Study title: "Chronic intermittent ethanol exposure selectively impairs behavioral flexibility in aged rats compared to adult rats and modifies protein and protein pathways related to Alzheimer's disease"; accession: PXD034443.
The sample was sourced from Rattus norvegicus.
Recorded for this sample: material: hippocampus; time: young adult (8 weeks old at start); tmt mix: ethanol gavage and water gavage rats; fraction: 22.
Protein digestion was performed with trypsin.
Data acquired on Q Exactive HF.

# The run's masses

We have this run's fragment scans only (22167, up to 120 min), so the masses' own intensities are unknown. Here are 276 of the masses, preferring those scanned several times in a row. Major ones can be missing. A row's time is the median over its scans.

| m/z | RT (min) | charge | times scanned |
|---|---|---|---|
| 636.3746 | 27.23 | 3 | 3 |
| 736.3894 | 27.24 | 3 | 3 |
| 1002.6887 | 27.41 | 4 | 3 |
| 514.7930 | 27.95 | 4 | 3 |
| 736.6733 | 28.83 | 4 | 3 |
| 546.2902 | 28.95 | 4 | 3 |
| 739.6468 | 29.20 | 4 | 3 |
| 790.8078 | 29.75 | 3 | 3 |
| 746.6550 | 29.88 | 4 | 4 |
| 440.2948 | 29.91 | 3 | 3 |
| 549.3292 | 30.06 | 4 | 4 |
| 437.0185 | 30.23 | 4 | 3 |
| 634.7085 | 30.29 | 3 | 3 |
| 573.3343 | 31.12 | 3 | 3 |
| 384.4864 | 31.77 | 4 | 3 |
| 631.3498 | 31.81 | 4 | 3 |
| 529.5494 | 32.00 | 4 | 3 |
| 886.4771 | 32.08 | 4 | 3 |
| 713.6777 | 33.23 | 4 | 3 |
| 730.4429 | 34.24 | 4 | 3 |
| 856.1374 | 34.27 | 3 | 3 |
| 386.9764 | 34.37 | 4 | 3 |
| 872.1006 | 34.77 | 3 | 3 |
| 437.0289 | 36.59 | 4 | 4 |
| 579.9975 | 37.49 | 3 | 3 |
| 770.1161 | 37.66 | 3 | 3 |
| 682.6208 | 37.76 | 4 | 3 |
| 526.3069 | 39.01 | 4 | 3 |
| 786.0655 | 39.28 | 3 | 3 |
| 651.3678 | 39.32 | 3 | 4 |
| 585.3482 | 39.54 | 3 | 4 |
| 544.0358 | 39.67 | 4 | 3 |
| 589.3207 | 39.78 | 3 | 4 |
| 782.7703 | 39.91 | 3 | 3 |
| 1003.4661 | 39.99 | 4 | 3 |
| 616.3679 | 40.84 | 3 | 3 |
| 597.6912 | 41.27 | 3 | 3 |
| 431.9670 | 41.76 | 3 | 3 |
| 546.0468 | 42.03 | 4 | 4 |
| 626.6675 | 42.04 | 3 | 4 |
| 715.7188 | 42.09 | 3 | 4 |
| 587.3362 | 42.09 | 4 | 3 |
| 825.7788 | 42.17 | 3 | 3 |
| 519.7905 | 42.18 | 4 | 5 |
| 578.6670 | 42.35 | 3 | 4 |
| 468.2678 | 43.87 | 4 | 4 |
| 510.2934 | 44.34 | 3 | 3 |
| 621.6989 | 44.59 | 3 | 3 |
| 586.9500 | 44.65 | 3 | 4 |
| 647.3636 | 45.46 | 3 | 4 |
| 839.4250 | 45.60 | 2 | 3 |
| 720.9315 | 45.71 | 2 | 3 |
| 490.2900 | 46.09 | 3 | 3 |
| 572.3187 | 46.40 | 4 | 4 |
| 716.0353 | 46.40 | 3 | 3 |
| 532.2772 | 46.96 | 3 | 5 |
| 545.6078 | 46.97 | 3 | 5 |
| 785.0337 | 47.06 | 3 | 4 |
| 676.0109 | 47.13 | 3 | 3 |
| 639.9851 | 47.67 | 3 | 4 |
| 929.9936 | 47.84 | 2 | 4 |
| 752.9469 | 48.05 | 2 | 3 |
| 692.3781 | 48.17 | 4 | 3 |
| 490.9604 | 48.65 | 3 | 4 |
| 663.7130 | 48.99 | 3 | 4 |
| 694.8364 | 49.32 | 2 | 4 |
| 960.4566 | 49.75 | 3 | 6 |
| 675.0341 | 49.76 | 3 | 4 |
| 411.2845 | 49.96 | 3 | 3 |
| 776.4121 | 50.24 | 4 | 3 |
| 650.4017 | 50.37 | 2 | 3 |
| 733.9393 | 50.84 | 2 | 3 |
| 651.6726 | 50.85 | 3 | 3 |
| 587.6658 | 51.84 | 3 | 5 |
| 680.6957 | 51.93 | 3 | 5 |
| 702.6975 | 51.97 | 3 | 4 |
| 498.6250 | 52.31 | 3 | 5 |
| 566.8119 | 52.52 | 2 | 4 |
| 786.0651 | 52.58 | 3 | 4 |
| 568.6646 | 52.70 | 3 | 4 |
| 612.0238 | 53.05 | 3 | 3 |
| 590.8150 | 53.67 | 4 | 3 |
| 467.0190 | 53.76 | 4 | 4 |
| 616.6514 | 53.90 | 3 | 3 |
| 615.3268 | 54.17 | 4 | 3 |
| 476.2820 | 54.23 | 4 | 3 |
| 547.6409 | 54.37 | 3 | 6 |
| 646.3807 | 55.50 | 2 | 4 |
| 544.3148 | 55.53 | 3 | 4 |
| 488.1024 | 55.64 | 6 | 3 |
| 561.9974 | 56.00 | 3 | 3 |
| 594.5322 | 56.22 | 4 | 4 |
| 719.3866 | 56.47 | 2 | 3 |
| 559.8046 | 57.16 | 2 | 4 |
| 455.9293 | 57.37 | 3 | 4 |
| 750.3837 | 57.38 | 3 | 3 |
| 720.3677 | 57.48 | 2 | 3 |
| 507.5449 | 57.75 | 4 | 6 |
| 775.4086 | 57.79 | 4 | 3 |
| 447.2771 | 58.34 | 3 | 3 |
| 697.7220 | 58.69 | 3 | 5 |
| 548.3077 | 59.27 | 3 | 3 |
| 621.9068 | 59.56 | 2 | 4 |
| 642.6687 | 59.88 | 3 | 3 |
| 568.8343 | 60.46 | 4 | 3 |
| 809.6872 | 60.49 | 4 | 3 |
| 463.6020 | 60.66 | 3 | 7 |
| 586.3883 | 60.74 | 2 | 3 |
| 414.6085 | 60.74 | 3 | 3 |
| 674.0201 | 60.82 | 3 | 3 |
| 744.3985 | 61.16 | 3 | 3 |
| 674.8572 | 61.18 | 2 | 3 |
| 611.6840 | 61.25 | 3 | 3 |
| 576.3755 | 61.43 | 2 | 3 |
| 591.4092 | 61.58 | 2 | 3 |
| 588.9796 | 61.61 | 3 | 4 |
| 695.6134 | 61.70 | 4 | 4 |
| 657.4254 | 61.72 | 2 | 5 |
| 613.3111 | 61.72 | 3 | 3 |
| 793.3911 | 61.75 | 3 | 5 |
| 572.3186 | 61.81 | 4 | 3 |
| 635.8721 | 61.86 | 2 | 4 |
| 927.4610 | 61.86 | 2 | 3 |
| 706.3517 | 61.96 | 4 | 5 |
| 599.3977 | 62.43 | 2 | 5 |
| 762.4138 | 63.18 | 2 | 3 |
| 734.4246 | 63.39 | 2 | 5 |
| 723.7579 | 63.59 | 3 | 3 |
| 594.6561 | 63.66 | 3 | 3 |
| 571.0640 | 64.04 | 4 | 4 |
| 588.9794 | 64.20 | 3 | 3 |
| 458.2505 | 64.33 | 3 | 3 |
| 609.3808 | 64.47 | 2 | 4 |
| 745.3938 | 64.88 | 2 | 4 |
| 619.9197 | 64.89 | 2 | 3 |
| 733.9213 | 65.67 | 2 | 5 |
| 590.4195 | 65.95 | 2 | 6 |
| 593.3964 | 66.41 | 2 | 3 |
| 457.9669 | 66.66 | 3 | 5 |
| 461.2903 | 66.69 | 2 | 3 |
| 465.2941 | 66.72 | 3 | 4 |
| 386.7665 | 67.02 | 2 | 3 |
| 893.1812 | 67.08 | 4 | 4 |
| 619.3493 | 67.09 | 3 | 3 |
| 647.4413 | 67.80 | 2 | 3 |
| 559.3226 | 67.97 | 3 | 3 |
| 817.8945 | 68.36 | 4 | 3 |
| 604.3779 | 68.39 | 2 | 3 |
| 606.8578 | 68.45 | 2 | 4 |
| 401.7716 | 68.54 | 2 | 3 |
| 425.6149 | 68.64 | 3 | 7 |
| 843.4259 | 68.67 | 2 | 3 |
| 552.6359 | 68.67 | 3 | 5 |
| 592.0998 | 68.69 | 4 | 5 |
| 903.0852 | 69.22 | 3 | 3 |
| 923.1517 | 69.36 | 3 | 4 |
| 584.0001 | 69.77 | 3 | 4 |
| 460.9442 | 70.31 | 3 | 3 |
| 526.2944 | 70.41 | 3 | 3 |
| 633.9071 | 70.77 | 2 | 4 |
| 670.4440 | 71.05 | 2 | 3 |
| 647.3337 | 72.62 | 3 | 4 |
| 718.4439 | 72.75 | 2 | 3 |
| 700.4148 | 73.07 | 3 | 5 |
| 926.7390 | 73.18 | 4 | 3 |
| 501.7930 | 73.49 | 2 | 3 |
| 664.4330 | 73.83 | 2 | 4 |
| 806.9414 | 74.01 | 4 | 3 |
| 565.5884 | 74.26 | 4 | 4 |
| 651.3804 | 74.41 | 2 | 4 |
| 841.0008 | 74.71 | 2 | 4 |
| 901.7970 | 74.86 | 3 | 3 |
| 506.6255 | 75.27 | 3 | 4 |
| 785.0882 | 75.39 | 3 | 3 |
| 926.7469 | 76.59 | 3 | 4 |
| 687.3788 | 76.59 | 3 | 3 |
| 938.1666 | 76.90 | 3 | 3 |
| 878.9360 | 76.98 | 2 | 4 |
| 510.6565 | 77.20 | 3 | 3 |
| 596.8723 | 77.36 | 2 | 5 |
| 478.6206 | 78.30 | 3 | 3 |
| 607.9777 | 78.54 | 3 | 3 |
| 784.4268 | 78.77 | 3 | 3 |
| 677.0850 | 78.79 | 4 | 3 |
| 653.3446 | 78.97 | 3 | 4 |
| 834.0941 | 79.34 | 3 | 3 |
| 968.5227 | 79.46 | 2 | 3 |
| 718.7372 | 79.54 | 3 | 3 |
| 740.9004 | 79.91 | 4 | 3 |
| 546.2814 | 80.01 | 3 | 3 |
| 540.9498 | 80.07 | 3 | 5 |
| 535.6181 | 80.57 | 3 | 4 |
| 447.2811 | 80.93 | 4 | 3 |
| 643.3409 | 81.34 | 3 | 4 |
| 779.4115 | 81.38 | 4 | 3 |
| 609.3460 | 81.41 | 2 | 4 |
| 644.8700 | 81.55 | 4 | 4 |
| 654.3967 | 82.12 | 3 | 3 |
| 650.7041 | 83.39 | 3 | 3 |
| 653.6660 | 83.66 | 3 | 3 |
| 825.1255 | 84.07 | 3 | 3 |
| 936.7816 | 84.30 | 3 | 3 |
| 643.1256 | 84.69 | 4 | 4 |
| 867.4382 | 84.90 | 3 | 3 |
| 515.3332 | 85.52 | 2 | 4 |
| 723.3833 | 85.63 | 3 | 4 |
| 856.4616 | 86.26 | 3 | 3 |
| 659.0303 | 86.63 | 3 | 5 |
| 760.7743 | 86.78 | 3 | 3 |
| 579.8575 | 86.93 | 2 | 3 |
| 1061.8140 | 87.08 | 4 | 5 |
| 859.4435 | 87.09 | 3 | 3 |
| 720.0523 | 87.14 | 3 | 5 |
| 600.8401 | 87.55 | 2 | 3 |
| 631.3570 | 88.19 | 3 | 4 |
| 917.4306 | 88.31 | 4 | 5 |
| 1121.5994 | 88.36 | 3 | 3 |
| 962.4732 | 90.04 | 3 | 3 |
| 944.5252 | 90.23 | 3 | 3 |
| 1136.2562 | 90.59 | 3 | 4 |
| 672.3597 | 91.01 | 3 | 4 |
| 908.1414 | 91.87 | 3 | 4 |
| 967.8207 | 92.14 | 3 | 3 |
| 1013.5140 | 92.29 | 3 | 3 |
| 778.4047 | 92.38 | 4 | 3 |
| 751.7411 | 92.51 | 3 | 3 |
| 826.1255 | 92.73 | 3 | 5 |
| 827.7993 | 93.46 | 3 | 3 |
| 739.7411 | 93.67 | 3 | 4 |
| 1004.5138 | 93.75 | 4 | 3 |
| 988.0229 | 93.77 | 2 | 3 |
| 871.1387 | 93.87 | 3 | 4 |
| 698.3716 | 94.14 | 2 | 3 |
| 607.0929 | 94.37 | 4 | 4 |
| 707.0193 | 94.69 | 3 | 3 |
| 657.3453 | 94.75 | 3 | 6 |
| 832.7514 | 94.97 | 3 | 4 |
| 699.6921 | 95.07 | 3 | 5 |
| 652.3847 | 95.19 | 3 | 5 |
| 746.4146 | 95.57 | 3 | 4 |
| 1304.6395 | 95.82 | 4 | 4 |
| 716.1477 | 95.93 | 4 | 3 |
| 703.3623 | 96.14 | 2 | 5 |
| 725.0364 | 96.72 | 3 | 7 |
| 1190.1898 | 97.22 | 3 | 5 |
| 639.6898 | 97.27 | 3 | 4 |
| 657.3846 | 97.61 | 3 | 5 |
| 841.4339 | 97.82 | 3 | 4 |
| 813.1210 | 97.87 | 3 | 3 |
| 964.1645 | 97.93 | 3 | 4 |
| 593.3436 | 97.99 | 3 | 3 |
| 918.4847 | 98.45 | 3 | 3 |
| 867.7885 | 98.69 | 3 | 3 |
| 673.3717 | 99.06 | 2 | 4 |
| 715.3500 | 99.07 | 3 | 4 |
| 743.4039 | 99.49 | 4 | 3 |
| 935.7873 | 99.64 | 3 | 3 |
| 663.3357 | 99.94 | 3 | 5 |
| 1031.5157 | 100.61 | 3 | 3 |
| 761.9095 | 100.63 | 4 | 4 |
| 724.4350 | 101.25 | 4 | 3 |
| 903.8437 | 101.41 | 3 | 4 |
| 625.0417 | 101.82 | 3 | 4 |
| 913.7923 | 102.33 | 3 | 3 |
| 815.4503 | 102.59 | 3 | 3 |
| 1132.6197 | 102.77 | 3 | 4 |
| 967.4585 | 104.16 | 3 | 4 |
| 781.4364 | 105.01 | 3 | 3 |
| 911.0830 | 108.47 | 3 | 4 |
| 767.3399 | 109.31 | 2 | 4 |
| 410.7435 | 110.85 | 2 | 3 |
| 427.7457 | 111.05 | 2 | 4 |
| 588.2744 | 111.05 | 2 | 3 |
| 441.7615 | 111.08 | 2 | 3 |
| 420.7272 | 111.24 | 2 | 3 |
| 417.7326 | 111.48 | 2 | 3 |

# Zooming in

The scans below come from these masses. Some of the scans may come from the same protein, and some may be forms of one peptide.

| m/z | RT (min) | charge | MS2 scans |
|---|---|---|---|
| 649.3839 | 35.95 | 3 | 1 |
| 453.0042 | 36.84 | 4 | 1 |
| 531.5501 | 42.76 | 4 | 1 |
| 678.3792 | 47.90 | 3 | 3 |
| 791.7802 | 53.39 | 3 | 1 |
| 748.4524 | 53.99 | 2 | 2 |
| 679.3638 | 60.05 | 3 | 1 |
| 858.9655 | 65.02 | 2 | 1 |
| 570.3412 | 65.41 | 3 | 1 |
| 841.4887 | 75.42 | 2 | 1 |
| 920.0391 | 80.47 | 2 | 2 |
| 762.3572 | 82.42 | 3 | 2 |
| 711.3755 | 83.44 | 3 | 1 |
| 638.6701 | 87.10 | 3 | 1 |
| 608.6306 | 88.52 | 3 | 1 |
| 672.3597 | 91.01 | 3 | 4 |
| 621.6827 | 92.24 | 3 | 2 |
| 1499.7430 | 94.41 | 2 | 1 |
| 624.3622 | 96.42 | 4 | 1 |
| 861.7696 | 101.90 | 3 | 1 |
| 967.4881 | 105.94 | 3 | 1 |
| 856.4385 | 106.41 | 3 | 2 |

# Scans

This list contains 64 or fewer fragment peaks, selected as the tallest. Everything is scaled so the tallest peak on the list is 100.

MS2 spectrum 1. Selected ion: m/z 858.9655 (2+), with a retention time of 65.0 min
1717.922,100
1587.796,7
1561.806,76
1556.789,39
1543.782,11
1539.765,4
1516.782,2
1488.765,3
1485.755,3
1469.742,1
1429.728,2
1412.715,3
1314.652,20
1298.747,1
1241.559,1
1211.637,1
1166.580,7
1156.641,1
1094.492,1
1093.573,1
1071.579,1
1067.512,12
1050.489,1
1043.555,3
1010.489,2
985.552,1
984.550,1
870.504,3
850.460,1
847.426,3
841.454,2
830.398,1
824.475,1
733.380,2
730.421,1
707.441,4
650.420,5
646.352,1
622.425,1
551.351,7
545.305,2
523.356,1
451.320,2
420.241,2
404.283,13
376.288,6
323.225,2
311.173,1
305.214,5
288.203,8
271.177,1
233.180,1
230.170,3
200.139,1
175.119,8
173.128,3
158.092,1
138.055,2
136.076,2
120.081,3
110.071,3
What it could be:
#1 [+304.2071]-VFVGYNSTGAELR (confidence 99%)
Source protein: Synaptotagmin-1 (Syt1, P21707)
Identified fragments: {"120.081": "Imm-F", "136.076": "Imm-Y", "158.092": "y1-NH3", "175.119": "y1", "271.177": "y2-NH3", "288.203": "y2", "305.214": "intact tag", "376.288": "a1", "404.283": "b1", "523.356": "a2", "545.305": "y5", "551.351": "b2", "622.425": "a3", "646.352": "y6", "650.420": "b3", "707.441": "b4", "733.380": "y7", "830.398": "y8-NH3", "847.426": "y8", "850.460": "precursor-NH3(2+)", "870.504": "b5", "984.550": "b6", "985.552": "b6 iso1", "1010.489": "y9", "1050.489": "y10-NH3", "1067.512": "y10", "1071.579": "b7", "1166.580": "y11", "1211.637": "b9-H2O", "1429.728": "b11"}

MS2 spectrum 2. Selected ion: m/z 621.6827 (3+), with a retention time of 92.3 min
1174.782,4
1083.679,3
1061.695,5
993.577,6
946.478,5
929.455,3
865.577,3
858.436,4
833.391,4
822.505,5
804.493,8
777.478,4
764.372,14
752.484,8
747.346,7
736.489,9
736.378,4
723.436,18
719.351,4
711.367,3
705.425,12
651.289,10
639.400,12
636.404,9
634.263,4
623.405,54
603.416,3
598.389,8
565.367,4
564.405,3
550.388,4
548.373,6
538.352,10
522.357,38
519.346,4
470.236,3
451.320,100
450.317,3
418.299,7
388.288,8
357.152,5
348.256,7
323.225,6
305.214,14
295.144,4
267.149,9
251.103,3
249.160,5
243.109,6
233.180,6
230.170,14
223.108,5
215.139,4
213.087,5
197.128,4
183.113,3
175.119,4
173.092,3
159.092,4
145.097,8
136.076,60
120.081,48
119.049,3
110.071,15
What it could be:
#1 FFNQNILSYITAK[+304.2071] (confidence 99%)
Source protein: a variant or close relative of Striatin-interacting protein 1 (Strip1, G3V8E2)
Identified fragments: {"120.081": "Imm-F", "136.076": "Imm-Y", "145.097": "internal TA-CO", "173.092": "internal TA", "197.128": "internal IT-H2O", "215.139": "internal IT", "223.108": "internal SY-CO", "243.109": "internal NQ", "251.103": "internal SY", "267.149": "a2", "295.144": "b2", "305.214": "intact tag", "357.152": "internal NQN", "451.320": "y1", "470.236": "internal NQNI", "522.357": "y2", "623.405": "y3", "634.263": "b5-NH3", "651.289": "b5", "736.378": "a6", "736.489": "y4", "747.346": "b6-NH3", "764.372": "b6", "946.478": "b8-H2O"}

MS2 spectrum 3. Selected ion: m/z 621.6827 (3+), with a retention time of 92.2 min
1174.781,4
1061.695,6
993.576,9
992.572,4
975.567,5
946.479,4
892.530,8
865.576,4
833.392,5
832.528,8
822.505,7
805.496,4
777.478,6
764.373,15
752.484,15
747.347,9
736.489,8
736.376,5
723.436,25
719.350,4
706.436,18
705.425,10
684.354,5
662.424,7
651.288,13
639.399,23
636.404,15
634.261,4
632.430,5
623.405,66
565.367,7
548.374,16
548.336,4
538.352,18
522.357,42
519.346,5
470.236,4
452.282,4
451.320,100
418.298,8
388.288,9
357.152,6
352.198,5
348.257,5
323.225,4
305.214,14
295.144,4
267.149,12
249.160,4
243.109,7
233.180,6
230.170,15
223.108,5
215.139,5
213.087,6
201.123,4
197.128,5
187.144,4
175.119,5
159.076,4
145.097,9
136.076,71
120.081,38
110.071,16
The same precursor as scan 2 and at about the same time. Recurring here: that scan's b2, b5, b6, y1, y2, y3 and y4.
What it could be:
#1 FFNQNILSYITAK[+304.2071] (confidence 99%)
Source protein: a variant or close relative of Striatin-interacting protein 1 (Strip1, G3V8E2)
Identified fragments: {"120.081": "Imm-F", "136.076": "Imm-Y", "187.144": "internal IT-CO", "197.128": "internal IT-H2O", "201.123": "internal LS", "215.139": "internal IT", "243.109": "internal NQ", "267.149": "a2", "295.144": "b2", "305.214": "intact tag", "357.152": "internal NQN", "451.320": "y1", "470.236": "internal NQNI", "522.357": "y2", "623.405": "y3", "634.261": "b5-NH3", "651.288": "b5", "736.376": "a6", "736.489": "y4", "747.347": "b6-NH3", "764.373": "b6", "946.479": "b8-H2O"}

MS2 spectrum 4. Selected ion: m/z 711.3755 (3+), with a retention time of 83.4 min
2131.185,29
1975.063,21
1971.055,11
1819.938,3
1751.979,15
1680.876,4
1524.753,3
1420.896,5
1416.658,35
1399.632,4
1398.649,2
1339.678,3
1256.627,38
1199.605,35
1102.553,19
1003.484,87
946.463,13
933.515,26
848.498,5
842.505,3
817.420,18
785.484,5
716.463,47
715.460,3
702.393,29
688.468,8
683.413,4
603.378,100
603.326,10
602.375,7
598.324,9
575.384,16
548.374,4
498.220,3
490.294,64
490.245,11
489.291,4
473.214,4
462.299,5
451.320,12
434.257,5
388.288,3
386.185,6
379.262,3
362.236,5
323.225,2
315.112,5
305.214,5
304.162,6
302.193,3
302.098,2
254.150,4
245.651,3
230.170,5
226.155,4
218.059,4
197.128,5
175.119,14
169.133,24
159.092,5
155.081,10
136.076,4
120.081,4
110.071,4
What it could be:
#1 [+304.2071]-GQLIC[+57.0215]GPVGEDVLWER (confidence 99%)
Source protein: cysteine--tRNA ligase (Cars2, A0A8I5ZXZ9)
Identified fragments: {"155.081": "internal GP", "159.092": "Imm-W", "169.133": "internal PV-CO", "175.119": "y1", "197.128": "internal PV", "218.059": "internal C[+57.0215]G", "254.150": "internal GPV", "302.098": "internal GED", "304.162": "y2", "305.214": "intact tag", "315.112": "internal C[+57.0215]GP", "362.236": "b1", "462.299": "a2", "473.214": "y3-NH3", "490.245": "y3", "490.294": "b2", "498.220": "internal PVGED", "575.384": "a3", "603.326": "y4", "603.378": "b3", "688.468": "a4", "702.393": "y5", "716.463": "b4", "817.420": "y6", "933.515": "b6", "946.463": "y7", "1003.484": "y8", "1102.553": "y9", "1199.605": "y10", "1256.627": "y11", "1398.649": "y12-H2O", "1399.632": "y12-NH3", "1416.658": "y12"}

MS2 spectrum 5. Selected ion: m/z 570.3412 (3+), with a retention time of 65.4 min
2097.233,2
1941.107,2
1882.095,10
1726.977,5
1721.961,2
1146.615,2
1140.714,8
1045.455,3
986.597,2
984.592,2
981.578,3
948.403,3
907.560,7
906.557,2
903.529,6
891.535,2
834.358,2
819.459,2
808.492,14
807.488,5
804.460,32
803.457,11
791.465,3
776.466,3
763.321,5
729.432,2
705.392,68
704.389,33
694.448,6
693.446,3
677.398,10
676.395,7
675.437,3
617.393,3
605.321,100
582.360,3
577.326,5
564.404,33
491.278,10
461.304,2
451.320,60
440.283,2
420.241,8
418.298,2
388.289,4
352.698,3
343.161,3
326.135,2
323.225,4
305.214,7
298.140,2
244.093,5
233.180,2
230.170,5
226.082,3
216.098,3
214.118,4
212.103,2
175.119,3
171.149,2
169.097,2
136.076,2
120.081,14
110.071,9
What it could be:
#1 [+304.2071]-DANVVVNELK[+304.2071] (confidence 99%)
Source protein: Acetyl-coenzyme A synthetase (Acss1, D3ZZN3)
Identified fragments: {"214.118": "internal NV", "216.098": "internal NE-CO", "226.082": "internal NE-H2O", "244.093": "internal NE", "305.214": "intact tag", "343.161": "internal VNE", "420.241": "b1", "451.320": "y1", "491.278": "b2", "564.404": "y2", "577.326": "a3", "605.321": "b3", "675.437": "y3-H2O", "676.395": "a4", "693.446": "y3", "704.389": "b4", "803.457": "b5", "807.488": "y4", "906.557": "y5"}

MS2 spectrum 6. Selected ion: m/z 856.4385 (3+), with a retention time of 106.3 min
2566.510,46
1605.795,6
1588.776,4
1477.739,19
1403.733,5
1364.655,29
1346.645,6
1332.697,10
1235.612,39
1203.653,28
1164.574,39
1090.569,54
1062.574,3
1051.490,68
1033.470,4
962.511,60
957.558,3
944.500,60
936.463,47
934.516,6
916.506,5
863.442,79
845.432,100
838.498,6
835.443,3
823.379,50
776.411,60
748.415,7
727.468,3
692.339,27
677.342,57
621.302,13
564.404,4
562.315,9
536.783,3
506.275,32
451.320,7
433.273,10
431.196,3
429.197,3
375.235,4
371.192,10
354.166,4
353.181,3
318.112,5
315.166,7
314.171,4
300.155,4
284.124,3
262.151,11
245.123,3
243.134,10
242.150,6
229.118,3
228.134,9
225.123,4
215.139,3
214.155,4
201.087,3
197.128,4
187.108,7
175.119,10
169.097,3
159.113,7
What it could be:
#1 [+304.2071]-QEDVSVQLEALDIMADMLSR (confidence 99%)
Source protein: Cullin-associated NEDD8-dissociated protein 1 (Cand1, P97536)
Identified fragments: {"159.113": "internal VS-CO", "169.097": "internal VS-H2O", "175.119": "y1", "187.108": "internal VS", "201.087": "internal EA", "214.155": "internal QL-CO", "215.139": "internal LE-CO", "225.123": "internal LE-H2O", "228.134": "internal VQ", "229.118": "internal LD", "242.150": "internal QL", "243.134": "internal LE", "245.123": "y2-NH3", "262.151": "y2", "300.155": "internal ALD", "314.171": "internal LEA", "315.166": "internal SVQ", "318.112": "internal MAD", "353.181": "internal QLE-H2O", "371.192": "internal QLE", "375.235": "y3", "429.197": "internal EALD", "431.196": "internal DIMA", "433.273": "b1", "506.275": "y4", "562.315": "b2", "621.302": "y5", "677.342": "b3", "692.339": "y6", "748.415": "a4", "776.411": "b4", "823.379": "y7", "835.443": "a5", "845.432": "b5-H2O", "863.442": "b5", "934.516": "a6", "936.463": "y8", "944.500": "b6-H2O", "962.511": "b6", "1033.470": "y9-H2O", "1051.490": "y9", "1062.574": "a7", "1090.569": "b7", "1164.574": "y10", "1203.653": "b8", "1235.612": "y11", "1332.697": "b9", "1346.645": "y12-H2O", "1364.655": "y12", "1403.733": "b10", "1477.739": "y13", "1588.776": "y14-NH3", "1605.795": "y14"}

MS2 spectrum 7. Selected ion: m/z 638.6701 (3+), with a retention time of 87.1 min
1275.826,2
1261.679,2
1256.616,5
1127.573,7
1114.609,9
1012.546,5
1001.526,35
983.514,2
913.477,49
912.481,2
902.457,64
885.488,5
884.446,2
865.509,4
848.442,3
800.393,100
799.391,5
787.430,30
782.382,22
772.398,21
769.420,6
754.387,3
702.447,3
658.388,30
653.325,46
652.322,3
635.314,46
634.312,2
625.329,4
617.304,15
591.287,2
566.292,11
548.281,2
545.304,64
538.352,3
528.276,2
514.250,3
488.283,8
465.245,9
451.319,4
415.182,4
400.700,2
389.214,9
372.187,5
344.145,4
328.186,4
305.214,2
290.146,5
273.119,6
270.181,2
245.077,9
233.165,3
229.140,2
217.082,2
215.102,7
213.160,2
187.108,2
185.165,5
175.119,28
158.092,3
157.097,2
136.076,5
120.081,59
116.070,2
What it could be:
#1 [+304.2071]-C[+57.0215]TSFLVDELGVVDR (confidence 99%)
Source protein: Mitofusin-2 (Mfn2, Q8R500)
Identified fragments: {"120.081": "Imm-F", "157.097": "internal GV", "158.092": "y1-NH3", "175.119": "y1", "185.165": "internal LV-CO", "187.108": "internal VD-CO", "213.160": "internal LV", "215.102": "internal VD", "217.082": "internal DE-CO", "245.077": "internal DE", "270.181": "internal LGV", "273.119": "y2-NH3", "290.146": "y2", "305.214": "intact tag", "328.186": "internal LVD", "344.145": "internal VDE", "372.187": "y3-NH3", "389.214": "y3", "415.182": "internal DELG", "465.245": "b1", "488.283": "y4", "528.276": "y5-NH3", "545.304": "y5", "548.281": "b2-H2O", "566.292": "b2", "625.329": "a3", "635.314": "b3-H2O", "653.325": "b3", "658.388": "y6", "769.420": "y7-H2O", "772.398": "a4", "782.382": "b4-H2O", "787.430": "y7", "800.393": "b4", "884.446": "y8-H2O", "885.488": "a5", "902.457": "y8", "913.477": "b5", "983.514": "y9-H2O", "1001.526": "y9", "1012.546": "b6", "1114.609": "y10", "1127.573": "b7", "1256.616": "b8", "1261.679": "y11"}

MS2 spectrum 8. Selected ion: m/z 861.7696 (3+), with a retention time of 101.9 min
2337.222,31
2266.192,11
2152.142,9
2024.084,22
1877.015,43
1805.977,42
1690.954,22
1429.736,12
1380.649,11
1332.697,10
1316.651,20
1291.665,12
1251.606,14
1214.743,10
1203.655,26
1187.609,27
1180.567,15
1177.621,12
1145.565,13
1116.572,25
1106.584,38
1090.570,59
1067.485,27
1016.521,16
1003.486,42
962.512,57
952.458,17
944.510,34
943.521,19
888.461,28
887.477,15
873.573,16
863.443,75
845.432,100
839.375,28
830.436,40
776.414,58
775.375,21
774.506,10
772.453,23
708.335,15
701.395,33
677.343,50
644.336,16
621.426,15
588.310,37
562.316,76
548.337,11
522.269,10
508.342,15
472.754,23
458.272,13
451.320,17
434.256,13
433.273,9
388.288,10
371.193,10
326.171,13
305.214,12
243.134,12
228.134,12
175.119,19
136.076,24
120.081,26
Compared with scan 6, this peptide measures about 15.99 Da heavier. Recurring here: that scan's b3, b4, b5, b6, b7, b8, b9 and y1. Shifted by that mass: scan 6's y4 to 522.269, y6 to 708.335, y7 to 839.375, y8 to 952.458, y9 to 1067.485.
What it could be:
#1 [+304.2071]-QEDVSVQLEALDIMADM[+15.9949]LSR (confidence 99%)
Source protein: Cullin-associated NEDD8-dissociated protein 1 (Cand1, P97536)
Identified fragments: {"175.119": "y1", "228.134": "internal VQ", "243.134": "internal LE", "305.214": "intact tag", "371.193": "internal QLE", "433.273": "b1", "458.272": "y4-CH4SO", "522.269": "y4", "562.316": "b2", "644.336": "y6-CH4SO", "677.343": "b3", "708.335": "y6", "775.375": "y7-CH4SO", "776.414": "b4", "839.375": "y7", "845.432": "b5-H2O", "863.443": "b5", "888.461": "y8-CH4SO", "952.458": "y8", "962.512": "b6", "1003.486": "y9-CH4SO", "1067.485": "y9", "1090.570": "b7", "1116.572": "y10-CH4SO", "1180.567": "y10", "1187.609": "y11-CH4SO", "1203.655": "b8", "1251.606": "y11", "1316.651": "y12-CH4SO", "1332.697": "b9", "1380.649": "y12", "1429.736": "y13-CH4SO"}

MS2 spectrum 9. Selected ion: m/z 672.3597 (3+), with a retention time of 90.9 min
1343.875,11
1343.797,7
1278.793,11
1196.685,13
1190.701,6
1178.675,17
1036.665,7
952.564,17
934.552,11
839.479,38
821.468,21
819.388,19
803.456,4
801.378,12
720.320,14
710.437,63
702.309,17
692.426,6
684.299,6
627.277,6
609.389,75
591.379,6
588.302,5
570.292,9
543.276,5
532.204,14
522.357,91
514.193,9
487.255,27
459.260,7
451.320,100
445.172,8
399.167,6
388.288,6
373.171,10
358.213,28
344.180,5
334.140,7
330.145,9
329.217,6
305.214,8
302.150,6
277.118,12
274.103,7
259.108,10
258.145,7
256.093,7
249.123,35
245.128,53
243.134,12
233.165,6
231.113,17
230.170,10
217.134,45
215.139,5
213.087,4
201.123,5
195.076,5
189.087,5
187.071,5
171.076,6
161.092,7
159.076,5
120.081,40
What it could be:
#1 EFADSLGVPFLETSAK[+304.2071] (confidence 99%)
Source protein: Ras-related protein Rab-1B (Rab1b, P10536)
Identified fragments: {"120.081": "Imm-F", "159.076": "internal SA", "161.092": "internal TS-CO", "171.076": "internal TS-H2O", "187.071": "internal AD", "189.087": "internal TS", "201.123": "internal SL", "215.139": "internal LE-CO", "217.134": "internal PF-CO", "243.134": "internal LE", "245.128": "internal PF", "249.123": "a2", "256.093": "internal ADS-H2O", "258.145": "internal SLG", "259.108": "b2-H2O", "274.103": "internal ADS", "277.118": "b2", "305.214": "intact tag", "330.145": "b3-H2O", "334.140": "internal FAD", "344.180": "internal LET", "358.213": "internal PFL", "373.171": "internal DSLG", "445.172": "b4-H2O", "451.320": "y1", "487.255": "internal PFLE", "522.357": "y2", "532.204": "b5-H2O", "588.302": "internal PFLET", "591.379": "y3-H2O", "609.389": "y3", "692.426": "y4-H2O", "702.309": "b7-H2O", "710.437": "y4", "720.320": "b7", "801.378": "b8-H2O", "819.388": "b8", "821.468": "y5-H2O", "839.479": "y5", "934.552": "y6-H2O", "952.564": "y6", "1178.675": "y8-H2O", "1196.685": "y8"}

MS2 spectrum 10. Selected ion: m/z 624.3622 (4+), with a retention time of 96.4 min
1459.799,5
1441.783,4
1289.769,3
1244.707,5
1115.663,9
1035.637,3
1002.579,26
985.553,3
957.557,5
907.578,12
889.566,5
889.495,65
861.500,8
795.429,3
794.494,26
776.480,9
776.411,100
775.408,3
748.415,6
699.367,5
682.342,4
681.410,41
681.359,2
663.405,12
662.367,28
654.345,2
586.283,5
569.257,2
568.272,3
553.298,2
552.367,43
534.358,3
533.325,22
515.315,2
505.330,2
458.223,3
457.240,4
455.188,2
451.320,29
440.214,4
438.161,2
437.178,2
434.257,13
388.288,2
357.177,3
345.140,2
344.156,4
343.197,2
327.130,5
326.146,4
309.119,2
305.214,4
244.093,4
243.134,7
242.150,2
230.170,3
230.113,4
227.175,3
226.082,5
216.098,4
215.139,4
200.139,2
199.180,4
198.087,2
What it could be:
#1 [+304.2071]-EVENLILENTQLLETK[+304.2071] (confidence 99%)
Source protein: C-Jun-amino-terminal kinase-interacting protein 4 (Spag9, A0A0G2K6E8)
Identified fragments: {"198.087": "internal NT-H2O", "199.180": "internal LI-CO", "215.139": "internal LE-CO", "216.098": "internal NT", "226.082": "internal EN-H2O", "227.175": "internal LI", "230.113": "internal TQ", "242.150": "internal QL", "243.134": "internal LE", "244.093": "internal EN", "305.214": "intact tag", "326.146": "internal NTQ-H2O", "327.130": "internal ENT-H2O", "343.197": "internal TQL", "344.156": "internal NTQ", "345.140": "internal ENT", "357.177": "internal ENL", "434.257": "b1", "451.320": "y1", "457.240": "internal NTQL", "458.223": "internal LENT", "505.330": "a2", "515.315": "b2-H2O", "533.325": "b2", "534.358": "y2-H2O", "552.367": "y2", "662.367": "b3", "663.405": "y3-H2O", "681.410": "y3", "748.415": "a4", "776.411": "b4", "776.480": "y4-H2O", "794.494": "y4", "861.500": "a5", "889.495": "b5", "889.566": "y5-H2O", "907.578": "y5", "985.553": "b6-NH3", "1002.579": "b6", "1035.637": "y6", "1115.663": "b7", "1244.707": "b8", "1441.783": "b10-H2O", "1459.799": "b10"}

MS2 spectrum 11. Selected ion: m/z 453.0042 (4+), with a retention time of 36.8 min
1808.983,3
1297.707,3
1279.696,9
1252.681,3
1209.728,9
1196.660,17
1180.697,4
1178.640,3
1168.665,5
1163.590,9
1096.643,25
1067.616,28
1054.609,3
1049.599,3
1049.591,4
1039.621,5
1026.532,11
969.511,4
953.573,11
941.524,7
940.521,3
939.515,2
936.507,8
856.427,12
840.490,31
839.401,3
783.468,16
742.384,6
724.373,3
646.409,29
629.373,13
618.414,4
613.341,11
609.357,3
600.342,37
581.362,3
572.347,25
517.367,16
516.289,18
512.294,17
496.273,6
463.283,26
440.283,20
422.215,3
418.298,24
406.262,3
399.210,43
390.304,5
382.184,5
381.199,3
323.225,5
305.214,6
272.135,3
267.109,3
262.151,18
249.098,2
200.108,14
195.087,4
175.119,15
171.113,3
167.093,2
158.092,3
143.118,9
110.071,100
What it could be:
#1 [+304.2071]-LVEHGLNETIHSR (confidence 99%)
Source protein: Nuclear pore complex protein Nup54 (Nup54, P70582)
Identified fragments: {"110.071": "Imm-H", "143.118": "internal GL-CO", "158.092": "y1-NH3", "167.093": "internal HG-CO", "171.113": "internal GL", "175.119": "y1", "195.087": "internal HG", "200.108": "y3(2+)", "249.098": "internal EH-H2O", "262.151": "y2", "267.109": "internal EH", "305.214": "intact tag", "381.199": "y3-H2O", "382.184": "y3-NH3", "390.304": "a1", "399.210": "y3", "418.298": "b1", "422.215": "internal HGLN", "512.294": "y4", "517.367": "b2", "613.341": "y5", "618.414": "a3", "646.409": "b3", "724.373": "y6-H2O", "742.384": "y6", "783.468": "b4", "839.401": "y7-NH3", "840.490": "b5", "856.427": "y7", "953.573": "b6", "969.511": "y8", "1026.532": "y9", "1039.621": "a7", "1049.599": "b7-H2O", "1067.616": "b7", "1163.590": "y10", "1168.665": "a8", "1178.640": "b8-H2O", "1196.660": "b8", "1279.696": "b9-H2O", "1297.707": "b9", "1808.983": "precursor"}

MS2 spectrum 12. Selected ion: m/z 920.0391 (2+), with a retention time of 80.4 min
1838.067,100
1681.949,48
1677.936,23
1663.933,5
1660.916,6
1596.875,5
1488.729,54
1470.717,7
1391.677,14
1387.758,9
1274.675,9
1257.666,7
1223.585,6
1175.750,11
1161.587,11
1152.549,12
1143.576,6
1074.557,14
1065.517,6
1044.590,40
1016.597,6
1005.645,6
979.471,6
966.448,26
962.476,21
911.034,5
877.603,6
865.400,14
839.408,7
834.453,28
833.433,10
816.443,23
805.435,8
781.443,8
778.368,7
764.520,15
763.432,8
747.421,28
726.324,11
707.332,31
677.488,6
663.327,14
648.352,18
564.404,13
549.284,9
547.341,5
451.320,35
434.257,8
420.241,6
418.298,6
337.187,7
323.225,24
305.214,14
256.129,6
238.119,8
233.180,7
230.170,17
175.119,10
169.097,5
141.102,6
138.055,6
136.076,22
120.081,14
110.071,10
What it could be:
#1 [+304.2071]-ENDGLEISLIK[+304.2071] (confidence 90%)
Source protein: NudC domain-containing protein 1 (Nudcd1, A0A9K3Y8F7)
Identified fragments: {"305.214": "intact tag", "434.257": "b1", "451.320": "y1", "564.404": "y2", "663.327": "b3", "677.488": "y3", "764.520": "y4", "805.435": "a5", "833.433": "b5", "877.603": "y5", "911.034": "precursor-H2O(2+)", "962.476": "b6", "1257.666": "b9-H2O"}

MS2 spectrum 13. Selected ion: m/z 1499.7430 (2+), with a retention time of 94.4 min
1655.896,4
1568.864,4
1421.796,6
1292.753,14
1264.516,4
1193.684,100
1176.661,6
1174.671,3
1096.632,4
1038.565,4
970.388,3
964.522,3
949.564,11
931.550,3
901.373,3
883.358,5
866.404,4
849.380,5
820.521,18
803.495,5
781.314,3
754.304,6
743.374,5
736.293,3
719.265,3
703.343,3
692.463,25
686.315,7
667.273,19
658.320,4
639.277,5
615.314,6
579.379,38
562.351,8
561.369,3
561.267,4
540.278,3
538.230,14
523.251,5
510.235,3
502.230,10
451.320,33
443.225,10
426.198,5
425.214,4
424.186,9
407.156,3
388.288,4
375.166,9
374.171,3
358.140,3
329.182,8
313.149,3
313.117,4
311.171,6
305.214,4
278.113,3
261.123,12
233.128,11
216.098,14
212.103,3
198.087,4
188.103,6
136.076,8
What it could be:
#1 NTLNPYYNESFSFEVPFEQIQK[+304.2071] (confidence 99%)
Source protein: Synaptotagmin-1 (Syt1, P21707)
Identified fragments: {"136.076": "Imm-Y", "188.103": "a2", "198.087": "b2-H2O", "212.103": "internal NP", "216.098": "b2", "233.128": "internal PY-CO", "261.123": "internal PY", "278.113": "internal YN", "305.214": "intact tag", "311.171": "b3-H2O", "329.182": "b3", "374.171": "internal PFE", "375.166": "internal NPY", "407.156": "internal YNE", "424.186": "internal PYY", "425.214": "b4-H2O", "426.198": "b4-NH3", "443.225": "b4", "451.320": "y1", "502.230": "internal PFEQ", "523.251": "b5-NH3", "538.230": "internal NPYY", "540.278": "b5", "561.369": "y2-H2O", "562.351": "y2-NH3", "579.379": "y2", "615.314": "internal PFEQI", "667.273": "internal PYYNE", "686.315": "b6-NH3", "692.463": "y3", "703.343": "b6", "743.374": "internal PFEQIQ", "754.304": "internal PYYNES", "803.495": "y4-NH3", "820.521": "y4", "849.380": "b7-NH3", "866.404": "b7", "931.550": "y5-H2O", "949.564": "y5", "1096.632": "y6", "1176.661": "y7-NH3", "1193.684": "y7", "1292.753": "y8", "1421.796": "y9", "1568.864": "y10", "1655.896": "y11"}

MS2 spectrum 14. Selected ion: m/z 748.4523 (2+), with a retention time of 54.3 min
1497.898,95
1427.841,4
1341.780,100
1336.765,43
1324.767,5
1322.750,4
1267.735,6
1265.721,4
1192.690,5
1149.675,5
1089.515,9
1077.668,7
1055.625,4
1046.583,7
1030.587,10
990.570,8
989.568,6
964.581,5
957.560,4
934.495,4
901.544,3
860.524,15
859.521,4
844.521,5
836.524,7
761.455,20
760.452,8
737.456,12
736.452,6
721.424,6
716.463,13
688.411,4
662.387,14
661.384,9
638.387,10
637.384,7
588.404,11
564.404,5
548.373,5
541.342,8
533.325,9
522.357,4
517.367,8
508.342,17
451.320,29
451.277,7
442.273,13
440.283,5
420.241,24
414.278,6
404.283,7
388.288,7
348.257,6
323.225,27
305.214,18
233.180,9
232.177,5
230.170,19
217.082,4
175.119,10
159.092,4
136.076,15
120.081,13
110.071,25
What it could be:
#1 [+304.2071]-DIQVVEGK[+304.2071] (confidence 90%)
Source protein: NudC domain-containing protein 1 (Nudcd1, A0A9K3Y8F7)
Identified fragments: {"305.214": "intact tag", "420.241": "b1", "451.320": "y1", "508.342": "y2", "533.325": "b2", "637.384": "y3", "661.384": "b3", "736.452": "y4", "760.452": "b4", "859.521": "b5"}

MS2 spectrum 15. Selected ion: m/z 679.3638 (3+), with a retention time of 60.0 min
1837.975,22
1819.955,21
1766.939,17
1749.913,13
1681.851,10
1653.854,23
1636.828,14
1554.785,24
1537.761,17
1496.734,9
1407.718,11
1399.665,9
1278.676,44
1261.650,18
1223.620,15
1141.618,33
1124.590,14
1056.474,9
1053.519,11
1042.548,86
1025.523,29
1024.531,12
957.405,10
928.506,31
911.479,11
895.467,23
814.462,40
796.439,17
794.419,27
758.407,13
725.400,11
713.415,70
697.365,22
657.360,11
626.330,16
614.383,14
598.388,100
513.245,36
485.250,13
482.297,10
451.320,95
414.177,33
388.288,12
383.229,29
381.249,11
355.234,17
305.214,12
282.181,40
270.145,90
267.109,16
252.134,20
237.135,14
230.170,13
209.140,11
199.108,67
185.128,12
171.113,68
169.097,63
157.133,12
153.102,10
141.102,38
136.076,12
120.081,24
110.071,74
What it could be:
#1 TPALVFEHVNNTDFK[+304.2071] (confidence 99%)
Source protein: Casein kinase II subunit alpha (Csnk2a1, P19139)
Identified fragments: {"110.071": "Imm-H", "120.081": "Imm-F", "141.102": "internal PA-CO", "157.133": "internal AL-CO", "169.097": "internal PA", "171.113": "a2", "185.128": "internal AL", "199.108": "b2", "209.140": "internal HV-CO", "237.135": "internal HV", "252.134": "b3-H2O", "267.109": "internal EH", "270.145": "b3", "282.181": "internal PAL", "305.214": "intact tag", "355.234": "a4", "381.249": "internal PALV", "383.229": "b4", "414.177": "internal FEH", "451.320": "y1", "482.297": "b5", "513.245": "internal VFEH", "598.388": "y2", "657.360": "internal PALVFE", "713.415": "y3", "758.407": "b7", "814.462": "y4", "895.467": "b8", "911.479": "y5-NH3", "928.506": "y5", "1024.531": "y6-H2O", "1025.523": "y6-NH3", "1042.548": "y6", "1124.590": "y7-NH3", "1141.618": "y7", "1261.650": "y8-NH3", "1278.676": "y8", "1407.718": "y9", "1537.761": "y10-NH3", "1554.785": "y10", "1636.828": "y11-NH3", "1653.854": "y11", "1749.913": "y12-NH3", "1766.939": "y12", "1819.955": "y13-H2O", "1837.975": "y13"}

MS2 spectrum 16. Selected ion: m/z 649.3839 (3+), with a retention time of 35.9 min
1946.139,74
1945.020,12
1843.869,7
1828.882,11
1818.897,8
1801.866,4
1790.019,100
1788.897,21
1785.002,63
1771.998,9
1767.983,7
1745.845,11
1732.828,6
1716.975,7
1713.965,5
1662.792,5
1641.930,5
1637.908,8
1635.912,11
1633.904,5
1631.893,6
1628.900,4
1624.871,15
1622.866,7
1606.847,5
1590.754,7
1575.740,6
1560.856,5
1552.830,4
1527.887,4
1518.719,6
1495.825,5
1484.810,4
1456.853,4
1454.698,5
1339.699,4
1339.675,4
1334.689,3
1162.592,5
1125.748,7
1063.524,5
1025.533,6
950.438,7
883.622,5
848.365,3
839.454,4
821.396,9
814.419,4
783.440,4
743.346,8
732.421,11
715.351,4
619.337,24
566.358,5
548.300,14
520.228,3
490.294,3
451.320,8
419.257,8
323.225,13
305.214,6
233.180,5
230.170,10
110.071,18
What it could be:
#1 [+304.2071]-NASEDEIK[+304.2071]K[+304.2071] (confidence 90%)
Source protein: DnaJ homolog subfamily C member 7 (Dnajc7, A0A0G2K435)
Identified fragments: {"305.214": "intact tag", "419.257": "b1", "451.320": "y1", "490.294": "b2", "821.396": "b5", "883.622": "y2", "950.438": "b6", "1063.524": "b7", "1125.748": "y4", "1456.853": "y7", "1495.825": "b8", "1527.887": "y8", "1946.139": "precursor"}

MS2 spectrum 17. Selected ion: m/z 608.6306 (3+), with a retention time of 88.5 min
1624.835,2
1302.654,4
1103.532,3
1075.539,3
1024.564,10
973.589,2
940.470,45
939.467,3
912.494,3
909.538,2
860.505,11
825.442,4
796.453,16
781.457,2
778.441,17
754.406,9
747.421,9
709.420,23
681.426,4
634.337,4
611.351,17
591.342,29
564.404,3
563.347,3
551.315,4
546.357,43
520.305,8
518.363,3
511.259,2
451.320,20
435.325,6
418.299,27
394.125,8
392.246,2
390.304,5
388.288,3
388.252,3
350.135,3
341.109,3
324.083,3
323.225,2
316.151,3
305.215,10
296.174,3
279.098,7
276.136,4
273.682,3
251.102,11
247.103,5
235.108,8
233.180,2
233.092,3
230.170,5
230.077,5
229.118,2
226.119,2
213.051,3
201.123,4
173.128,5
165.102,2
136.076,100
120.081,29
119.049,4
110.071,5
What it could be:
#1 [+304.2071]-LQYSLDYDFQNN (confidence 99%)
Source protein: Synaptotagmin-1 (Syt1, P21707)
Identified fragments: {"120.081": "Imm-F", "136.076": "Imm-Y", "173.128": "internal SL-CO", "201.123": "internal SL", "229.118": "internal LD", "230.077": "y2-NH3", "233.092": "internal YS-H2O", "247.103": "y2", "251.102": "internal YS", "276.136": "internal FQ", "279.098": "internal DY", "305.215": "intact tag", "316.151": "internal SLD", "390.304": "a1", "394.125": "internal DYD", "418.299": "b1", "518.363": "a2", "546.357": "b2", "681.426": "a3", "709.420": "b3", "778.441": "b4-H2O", "796.453": "b4", "909.538": "b5", "1024.564": "b6", "1302.654": "b8"}

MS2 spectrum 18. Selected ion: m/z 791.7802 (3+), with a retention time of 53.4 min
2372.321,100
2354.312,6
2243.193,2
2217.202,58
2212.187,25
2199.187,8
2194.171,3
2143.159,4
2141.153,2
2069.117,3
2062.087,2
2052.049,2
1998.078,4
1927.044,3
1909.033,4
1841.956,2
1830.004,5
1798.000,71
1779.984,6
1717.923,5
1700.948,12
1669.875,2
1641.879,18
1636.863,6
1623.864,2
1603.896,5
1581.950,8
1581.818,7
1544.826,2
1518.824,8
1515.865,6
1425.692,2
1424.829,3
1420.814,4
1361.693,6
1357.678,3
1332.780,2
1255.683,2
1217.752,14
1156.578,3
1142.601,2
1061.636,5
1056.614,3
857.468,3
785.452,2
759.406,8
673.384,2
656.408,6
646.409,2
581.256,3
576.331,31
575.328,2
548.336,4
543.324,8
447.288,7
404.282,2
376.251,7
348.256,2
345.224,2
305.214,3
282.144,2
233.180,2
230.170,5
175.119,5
What it could be:
#1 [+304.2071]-AAEPPSPSDK[+304.2071]ELPLASR (confidence 99%)
Source protein: ATP-dependent RNA helicase SUPV3L1, mitochondrial (Supv3l1, Q5EBA1)
Identified fragments: {"175.119": "y1", "282.144": "internal PPS", "305.214": "intact tag", "348.256": "a1", "376.251": "b1", "447.288": "b2", "543.324": "y5", "548.336": "a3", "576.331": "b3", "581.256": "internal PPSPSD", "656.408": "y6", "673.384": "b4", "785.452": "y7", "857.468": "b6", "1156.578": "b9", "1217.752": "y8", "1332.780": "y9", "1603.896": "y12", "1700.948": "y13", "1717.923": "b11", "1779.984": "y14-H2O", "1798.000": "y14", "1909.033": "y15-H2O", "1927.044": "y15", "1998.078": "y16"}

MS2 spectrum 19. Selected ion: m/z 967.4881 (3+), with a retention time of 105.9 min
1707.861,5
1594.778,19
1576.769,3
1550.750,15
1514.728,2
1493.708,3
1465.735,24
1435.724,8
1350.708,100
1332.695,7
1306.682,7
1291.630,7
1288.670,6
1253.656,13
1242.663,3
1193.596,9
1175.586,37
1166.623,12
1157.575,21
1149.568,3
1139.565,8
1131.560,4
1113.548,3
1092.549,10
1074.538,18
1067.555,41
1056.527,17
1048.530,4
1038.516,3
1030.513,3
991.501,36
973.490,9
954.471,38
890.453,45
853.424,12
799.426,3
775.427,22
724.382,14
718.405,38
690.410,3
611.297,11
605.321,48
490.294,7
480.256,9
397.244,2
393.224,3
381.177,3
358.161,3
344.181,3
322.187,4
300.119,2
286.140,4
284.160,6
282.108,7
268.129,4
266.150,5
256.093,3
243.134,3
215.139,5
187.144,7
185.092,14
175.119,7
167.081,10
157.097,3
What it could be:
#1 [+304.2071]-GQDLGDTTTLEDPSVITEIMSAFR (confidence 99%)
Source protein: Acetyl-coenzyme A synthetase (Acss1, D3ZZN3)
Identified fragments: {"157.097": "internal PS-CO", "167.081": "internal PS-H2O", "175.119": "y1", "185.092": "internal PS", "187.144": "internal TL-CO", "215.139": "internal TL", "243.134": "internal LE", "266.150": "internal PSV-H2O", "282.108": "internal DPS-H2O", "284.160": "internal PSV", "286.140": "internal DLG", "300.119": "internal DPS", "322.187": "y2", "344.181": "internal TLE", "358.161": "internal LED", "393.224": "y3", "397.244": "internal PSVI", "480.256": "y4", "490.294": "b2", "605.321": "b3", "611.297": "y5", "690.410": "a4", "718.405": "b4", "724.382": "y6", "775.427": "b5", "853.424": "y7", "890.453": "b6", "954.471": "y8", "973.490": "b7-H2O", "991.501": "b7", "1067.555": "y9", "1074.538": "b8-H2O", "1092.549": "b8", "1139.565": "y21-H2O(2+)", "1166.623": "y10", "1175.586": "b9-H2O", "1193.596": "b9", "1253.656": "y11", "1288.670": "b10-H2O", "1306.682": "b10", "1332.695": "y12-H2O", "1350.708": "y12", "1435.724": "b11", "1465.735": "y13", "1550.750": "b12", "1576.769": "y14-H2O", "1594.778": "y14", "1707.861": "y15"}

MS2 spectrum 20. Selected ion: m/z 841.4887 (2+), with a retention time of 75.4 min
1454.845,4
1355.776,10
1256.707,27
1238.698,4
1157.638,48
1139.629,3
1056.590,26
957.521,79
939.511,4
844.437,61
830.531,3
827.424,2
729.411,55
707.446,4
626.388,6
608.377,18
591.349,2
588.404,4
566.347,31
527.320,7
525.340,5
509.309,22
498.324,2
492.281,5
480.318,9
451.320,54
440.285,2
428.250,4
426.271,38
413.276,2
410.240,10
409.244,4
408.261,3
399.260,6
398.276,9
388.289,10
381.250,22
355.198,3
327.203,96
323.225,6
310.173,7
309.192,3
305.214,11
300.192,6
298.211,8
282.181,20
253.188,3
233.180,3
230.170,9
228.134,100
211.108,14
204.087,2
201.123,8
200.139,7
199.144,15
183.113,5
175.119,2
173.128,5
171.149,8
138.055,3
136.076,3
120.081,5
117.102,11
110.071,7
What it could be:
#1 VQVVVTVLDYDK[+304.2071] (confidence 99%)
Source protein: Synaptotagmin-1 (Syt1, P21707) (or a close relative)
Identified fragments: {"136.076": "Imm-Y", "171.149": "internal VV-CO", "173.128": "internal VT-CO", "183.113": "internal VT-H2O", "199.144": "internal VV", "200.139": "a2", "201.123": "internal VT", "211.108": "b2-NH3", "228.134": "b2", "282.181": "internal VVT-H2O", "298.211": "internal VVV", "300.192": "internal VVT", "305.214": "intact tag", "309.192": "b3-H2O", "310.173": "b3-NH3", "327.203": "b3", "398.276": "a4", "399.260": "internal VVVT", "408.261": "b4-H2O", "409.244": "b4-NH3", "413.276": "internal VTVL", "426.271": "b4", "451.320": "y1", "525.340": "b5", "566.347": "y2", "608.377": "b6-H2O", "626.388": "b6", "707.446": "b7-H2O", "729.411": "y3", "844.437": "y4", "939.511": "y5-H2O", "957.521": "y5", "1056.590": "y6", "1139.629": "y7-H2O", "1157.638": "y7", "1238.698": "y8-H2O", "1256.707": "y8", "1355.776": "y9", "1454.845": "y10"}

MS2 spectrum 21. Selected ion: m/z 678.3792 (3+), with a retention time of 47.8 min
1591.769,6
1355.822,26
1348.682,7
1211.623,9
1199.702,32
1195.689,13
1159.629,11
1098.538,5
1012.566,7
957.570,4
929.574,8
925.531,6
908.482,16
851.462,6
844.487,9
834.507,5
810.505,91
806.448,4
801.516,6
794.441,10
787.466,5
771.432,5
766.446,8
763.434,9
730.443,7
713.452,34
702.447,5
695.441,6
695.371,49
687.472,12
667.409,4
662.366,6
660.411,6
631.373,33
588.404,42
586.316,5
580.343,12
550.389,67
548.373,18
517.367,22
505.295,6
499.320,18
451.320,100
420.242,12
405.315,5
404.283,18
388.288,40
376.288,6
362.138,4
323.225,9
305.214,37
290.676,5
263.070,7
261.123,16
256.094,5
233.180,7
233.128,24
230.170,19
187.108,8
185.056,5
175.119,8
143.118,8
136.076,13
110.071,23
What it could be:
#1 K[+304.2071]M[+15.9949]DVGGLSDPYVK[+304.2071] (confidence 98%)
Source protein: Synaptotagmin-1 (Syt1, P21707) (or a close relative)
Identified fragments: {"136.076": "Imm-Y", "233.128": "internal PY-CO", "261.123": "internal PY", "263.070": "internal M[+15.9949]D", "290.676": "b2(2+)", "305.214": "intact tag", "362.138": "internal M[+15.9949]DV", "405.315": "a1", "451.320": "y1", "550.389": "y2", "580.343": "b2", "631.373": "b3-CH4SO", "695.371": "b3", "695.441": "y3-H2O", "713.452": "y3", "730.443": "b4-CH4SO", "766.446": "a4", "787.466": "b5-CH4SO", "794.441": "b4", "810.505": "y4", "844.487": "b6-CH4SO", "851.462": "b5", "908.482": "b6", "925.531": "y5", "957.570": "b7-CH4SO", "1012.566": "y6", "1159.629": "b9-CH4SO"}

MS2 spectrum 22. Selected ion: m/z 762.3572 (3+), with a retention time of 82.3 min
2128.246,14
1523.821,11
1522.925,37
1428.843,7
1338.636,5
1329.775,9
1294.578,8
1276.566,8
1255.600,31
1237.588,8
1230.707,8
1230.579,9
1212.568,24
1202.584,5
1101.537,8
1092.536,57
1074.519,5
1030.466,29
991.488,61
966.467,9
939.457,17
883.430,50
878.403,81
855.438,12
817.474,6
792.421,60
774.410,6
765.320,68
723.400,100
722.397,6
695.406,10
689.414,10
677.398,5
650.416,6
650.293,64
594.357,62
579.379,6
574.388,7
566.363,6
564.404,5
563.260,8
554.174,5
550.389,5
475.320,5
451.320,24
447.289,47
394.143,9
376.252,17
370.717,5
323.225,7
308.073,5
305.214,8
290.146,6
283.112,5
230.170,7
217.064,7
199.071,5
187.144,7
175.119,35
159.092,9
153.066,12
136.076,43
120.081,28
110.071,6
What it could be:
#1 [+304.2071]-AAFEC[+57.0215]M[+15.9949]YTLLDSC[+57.0215]LDR (confidence 99%)
Source protein: Cullin-associated NEDD8-dissociated protein 1 (Cand1, P97536)
Identified fragments: {"120.081": "Imm-F", "136.076": "Imm-Y", "175.119": "y1", "290.146": "y2", "305.214": "intact tag", "308.073": "internal C[+57.0215]M[+15.9949]", "376.252": "b1", "447.289": "b2", "563.260": "y4", "566.363": "a3", "594.357": "b3", "650.293": "y5", "695.406": "a4", "723.400": "b4", "765.320": "y6", "855.438": "a5", "878.403": "y7", "883.430": "b5", "966.467": "b6-CH4SO", "991.488": "y8", "1030.466": "b6", "1074.519": "y9-H2O", "1092.536": "y9", "1230.579": "b8-CH4SO", "1237.588": "y10-H2O", "1255.600": "y10", "1276.566": "b8-H2O", "1294.578": "b8", "1338.636": "y11-CH4SO"}

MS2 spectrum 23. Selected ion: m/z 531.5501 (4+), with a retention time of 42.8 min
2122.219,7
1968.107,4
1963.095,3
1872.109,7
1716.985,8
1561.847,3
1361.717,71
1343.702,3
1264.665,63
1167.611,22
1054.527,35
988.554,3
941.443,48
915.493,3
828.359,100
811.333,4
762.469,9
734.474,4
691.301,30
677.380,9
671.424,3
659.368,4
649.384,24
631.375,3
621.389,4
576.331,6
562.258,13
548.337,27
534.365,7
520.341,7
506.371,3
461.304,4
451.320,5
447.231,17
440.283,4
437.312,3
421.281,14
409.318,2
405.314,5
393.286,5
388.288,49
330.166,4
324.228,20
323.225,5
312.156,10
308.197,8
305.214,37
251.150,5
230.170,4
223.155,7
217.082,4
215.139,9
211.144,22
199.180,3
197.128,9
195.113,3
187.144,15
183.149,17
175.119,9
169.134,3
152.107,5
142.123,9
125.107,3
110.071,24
What it could be:
#1 LTDK[+304.2071]PPLLIHEDNSAR (confidence 99%)
Source protein: Protein Shroom2 (Shroom2, Q7TP36)
Identified fragments: {"110.071": "Imm-H", "175.119": "y1", "183.149": "internal PL-CO", "187.144": "a2", "195.113": "internal PP", "197.128": "b2-H2O", "211.144": "internal PL", "215.139": "b2", "217.082": "internal TD", "223.155": "internal IH-CO", "251.150": "internal IH", "305.214": "intact tag", "308.197": "internal PPL", "312.156": "b3-H2O", "324.228": "internal PLL", "330.166": "b3", "421.281": "internal PPLL", "437.312": "internal PLLI", "447.231": "y4", "520.341": "internal DK[+304.2071]-CO", "534.365": "internal PPLLI", "548.337": "internal DK[+304.2071]", "562.258": "y5", "631.375": "internal TDK[+304.2071]-H2O", "649.384": "internal TDK[+304.2071]", "671.424": "internal PPLLIH", "691.301": "y6", "734.474": "a4", "762.469": "b4", "811.333": "y7-NH3", "828.359": "y7", "941.443": "y8", "1054.527": "y9", "1167.611": "y10", "1264.665": "y11", "1343.702": "y12-H2O", "1361.717": "y12"}

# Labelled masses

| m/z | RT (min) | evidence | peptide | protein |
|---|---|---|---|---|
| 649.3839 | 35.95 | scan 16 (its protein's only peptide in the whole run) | [+304.2071]-NASEDEIK[+304.2071]K[+304.2071] | Dnajc7 (rests on one peptide) |
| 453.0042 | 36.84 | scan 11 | [+304.2071]-LVEHGLNETIHSR | Nup54 |
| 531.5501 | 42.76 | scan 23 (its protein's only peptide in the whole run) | LTDK[+304.2071]PPLLIHEDNSAR | Shroom2 (rests on one peptide) |
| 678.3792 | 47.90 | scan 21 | K[+304.2071]M[+15.9949]DVGGLSDPYVK[+304.2071] | Syt1 (or a close relative) |
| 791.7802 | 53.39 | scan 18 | [+304.2071]-AAEPPSPSDK[+304.2071]ELPLASR | Supv3l1 |
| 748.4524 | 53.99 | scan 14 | [+304.2071]-DIQVVEGK[+304.2071] | Nudcd1 |
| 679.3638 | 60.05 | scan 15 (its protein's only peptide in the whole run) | TPALVFEHVNNTDFK[+304.2071] | Csnk2a1 (rests on one peptide) |
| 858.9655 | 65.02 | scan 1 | [+304.2071]-VFVGYNSTGAELR | Syt1 |
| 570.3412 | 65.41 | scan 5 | [+304.2071]-DANVVVNELK[+304.2071] | Acss1 |
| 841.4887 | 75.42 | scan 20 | VQVVVTVLDYDK[+304.2071] | Syt1 (or a close relative) |
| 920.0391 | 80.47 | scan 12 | [+304.2071]-ENDGLEISLIK[+304.2071] | Nudcd1 |
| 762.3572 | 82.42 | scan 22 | [+304.2071]-AAFEC[+57.0215]M[+15.9949]YTLLDSC[+57.0215]LDR | Cand1 |
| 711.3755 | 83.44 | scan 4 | [+304.2071]-GQLIC[+57.0215]GPVGEDVLWER | Cars2 |
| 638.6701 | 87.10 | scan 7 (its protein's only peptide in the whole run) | [+304.2071]-C[+57.0215]TSFLVDELGVVDR | Mfn2 (rests on one peptide) |
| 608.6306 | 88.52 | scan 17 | [+304.2071]-LQYSLDYDFQNN | Syt1 |
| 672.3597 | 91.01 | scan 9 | EFADSLGVPFLETSAK[+304.2071] | Rab1b |
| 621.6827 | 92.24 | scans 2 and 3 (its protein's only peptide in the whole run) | FFNQNILSYITAK[+304.2071] | a variant or close relative of Strip1 (rests on one peptide) |
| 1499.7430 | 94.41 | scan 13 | NTLNPYYNESFSFEVPFEQIQK[+304.2071] | Syt1 |
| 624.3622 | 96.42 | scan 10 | [+304.2071]-EVENLILENTQLLETK[+304.2071] | Spag9 |
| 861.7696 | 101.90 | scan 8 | [+304.2071]-QEDVSVQLEALDIMADM[+15.9949]LSR | Cand1 |
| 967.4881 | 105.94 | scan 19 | [+304.2071]-GQDLGDTTTLEDPSVITEIMSAFR | Acss1 |
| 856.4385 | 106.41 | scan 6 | [+304.2071]-QEDVSVQLEALDIMADMLSR | Cand1 |

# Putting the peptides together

- Scans 1, 13, 17, 20 and 21: 5 peptides of Synaptotagmin-1 (Syt1, P21707). These scans cover residues 145-156, 301-313, 333-366 and 376-388 of its 421 residues. 2 of the peptides could also come from a close relative.
- Scans 5 and 19: 2 peptides of Acetyl-coenzyme A synthetase (Acss1, D3ZZN3). These scans cover residues 597-606 and 649-672 of its 682 residues.
- Scans 6, 8 and 22: 2 peptides of Cullin-associated NEDD8-dissociated protein 1 (Cand1, P97536). These scans cover residues 145-164 and 1084-1099 of its 1230 residues.
- Scans 12 and 14: 2 peptides of NudC domain-containing protein 1 (Nudcd1, A0A9K3Y8F7). These scans cover residues 314-321 and 337-347 of its 580 residues.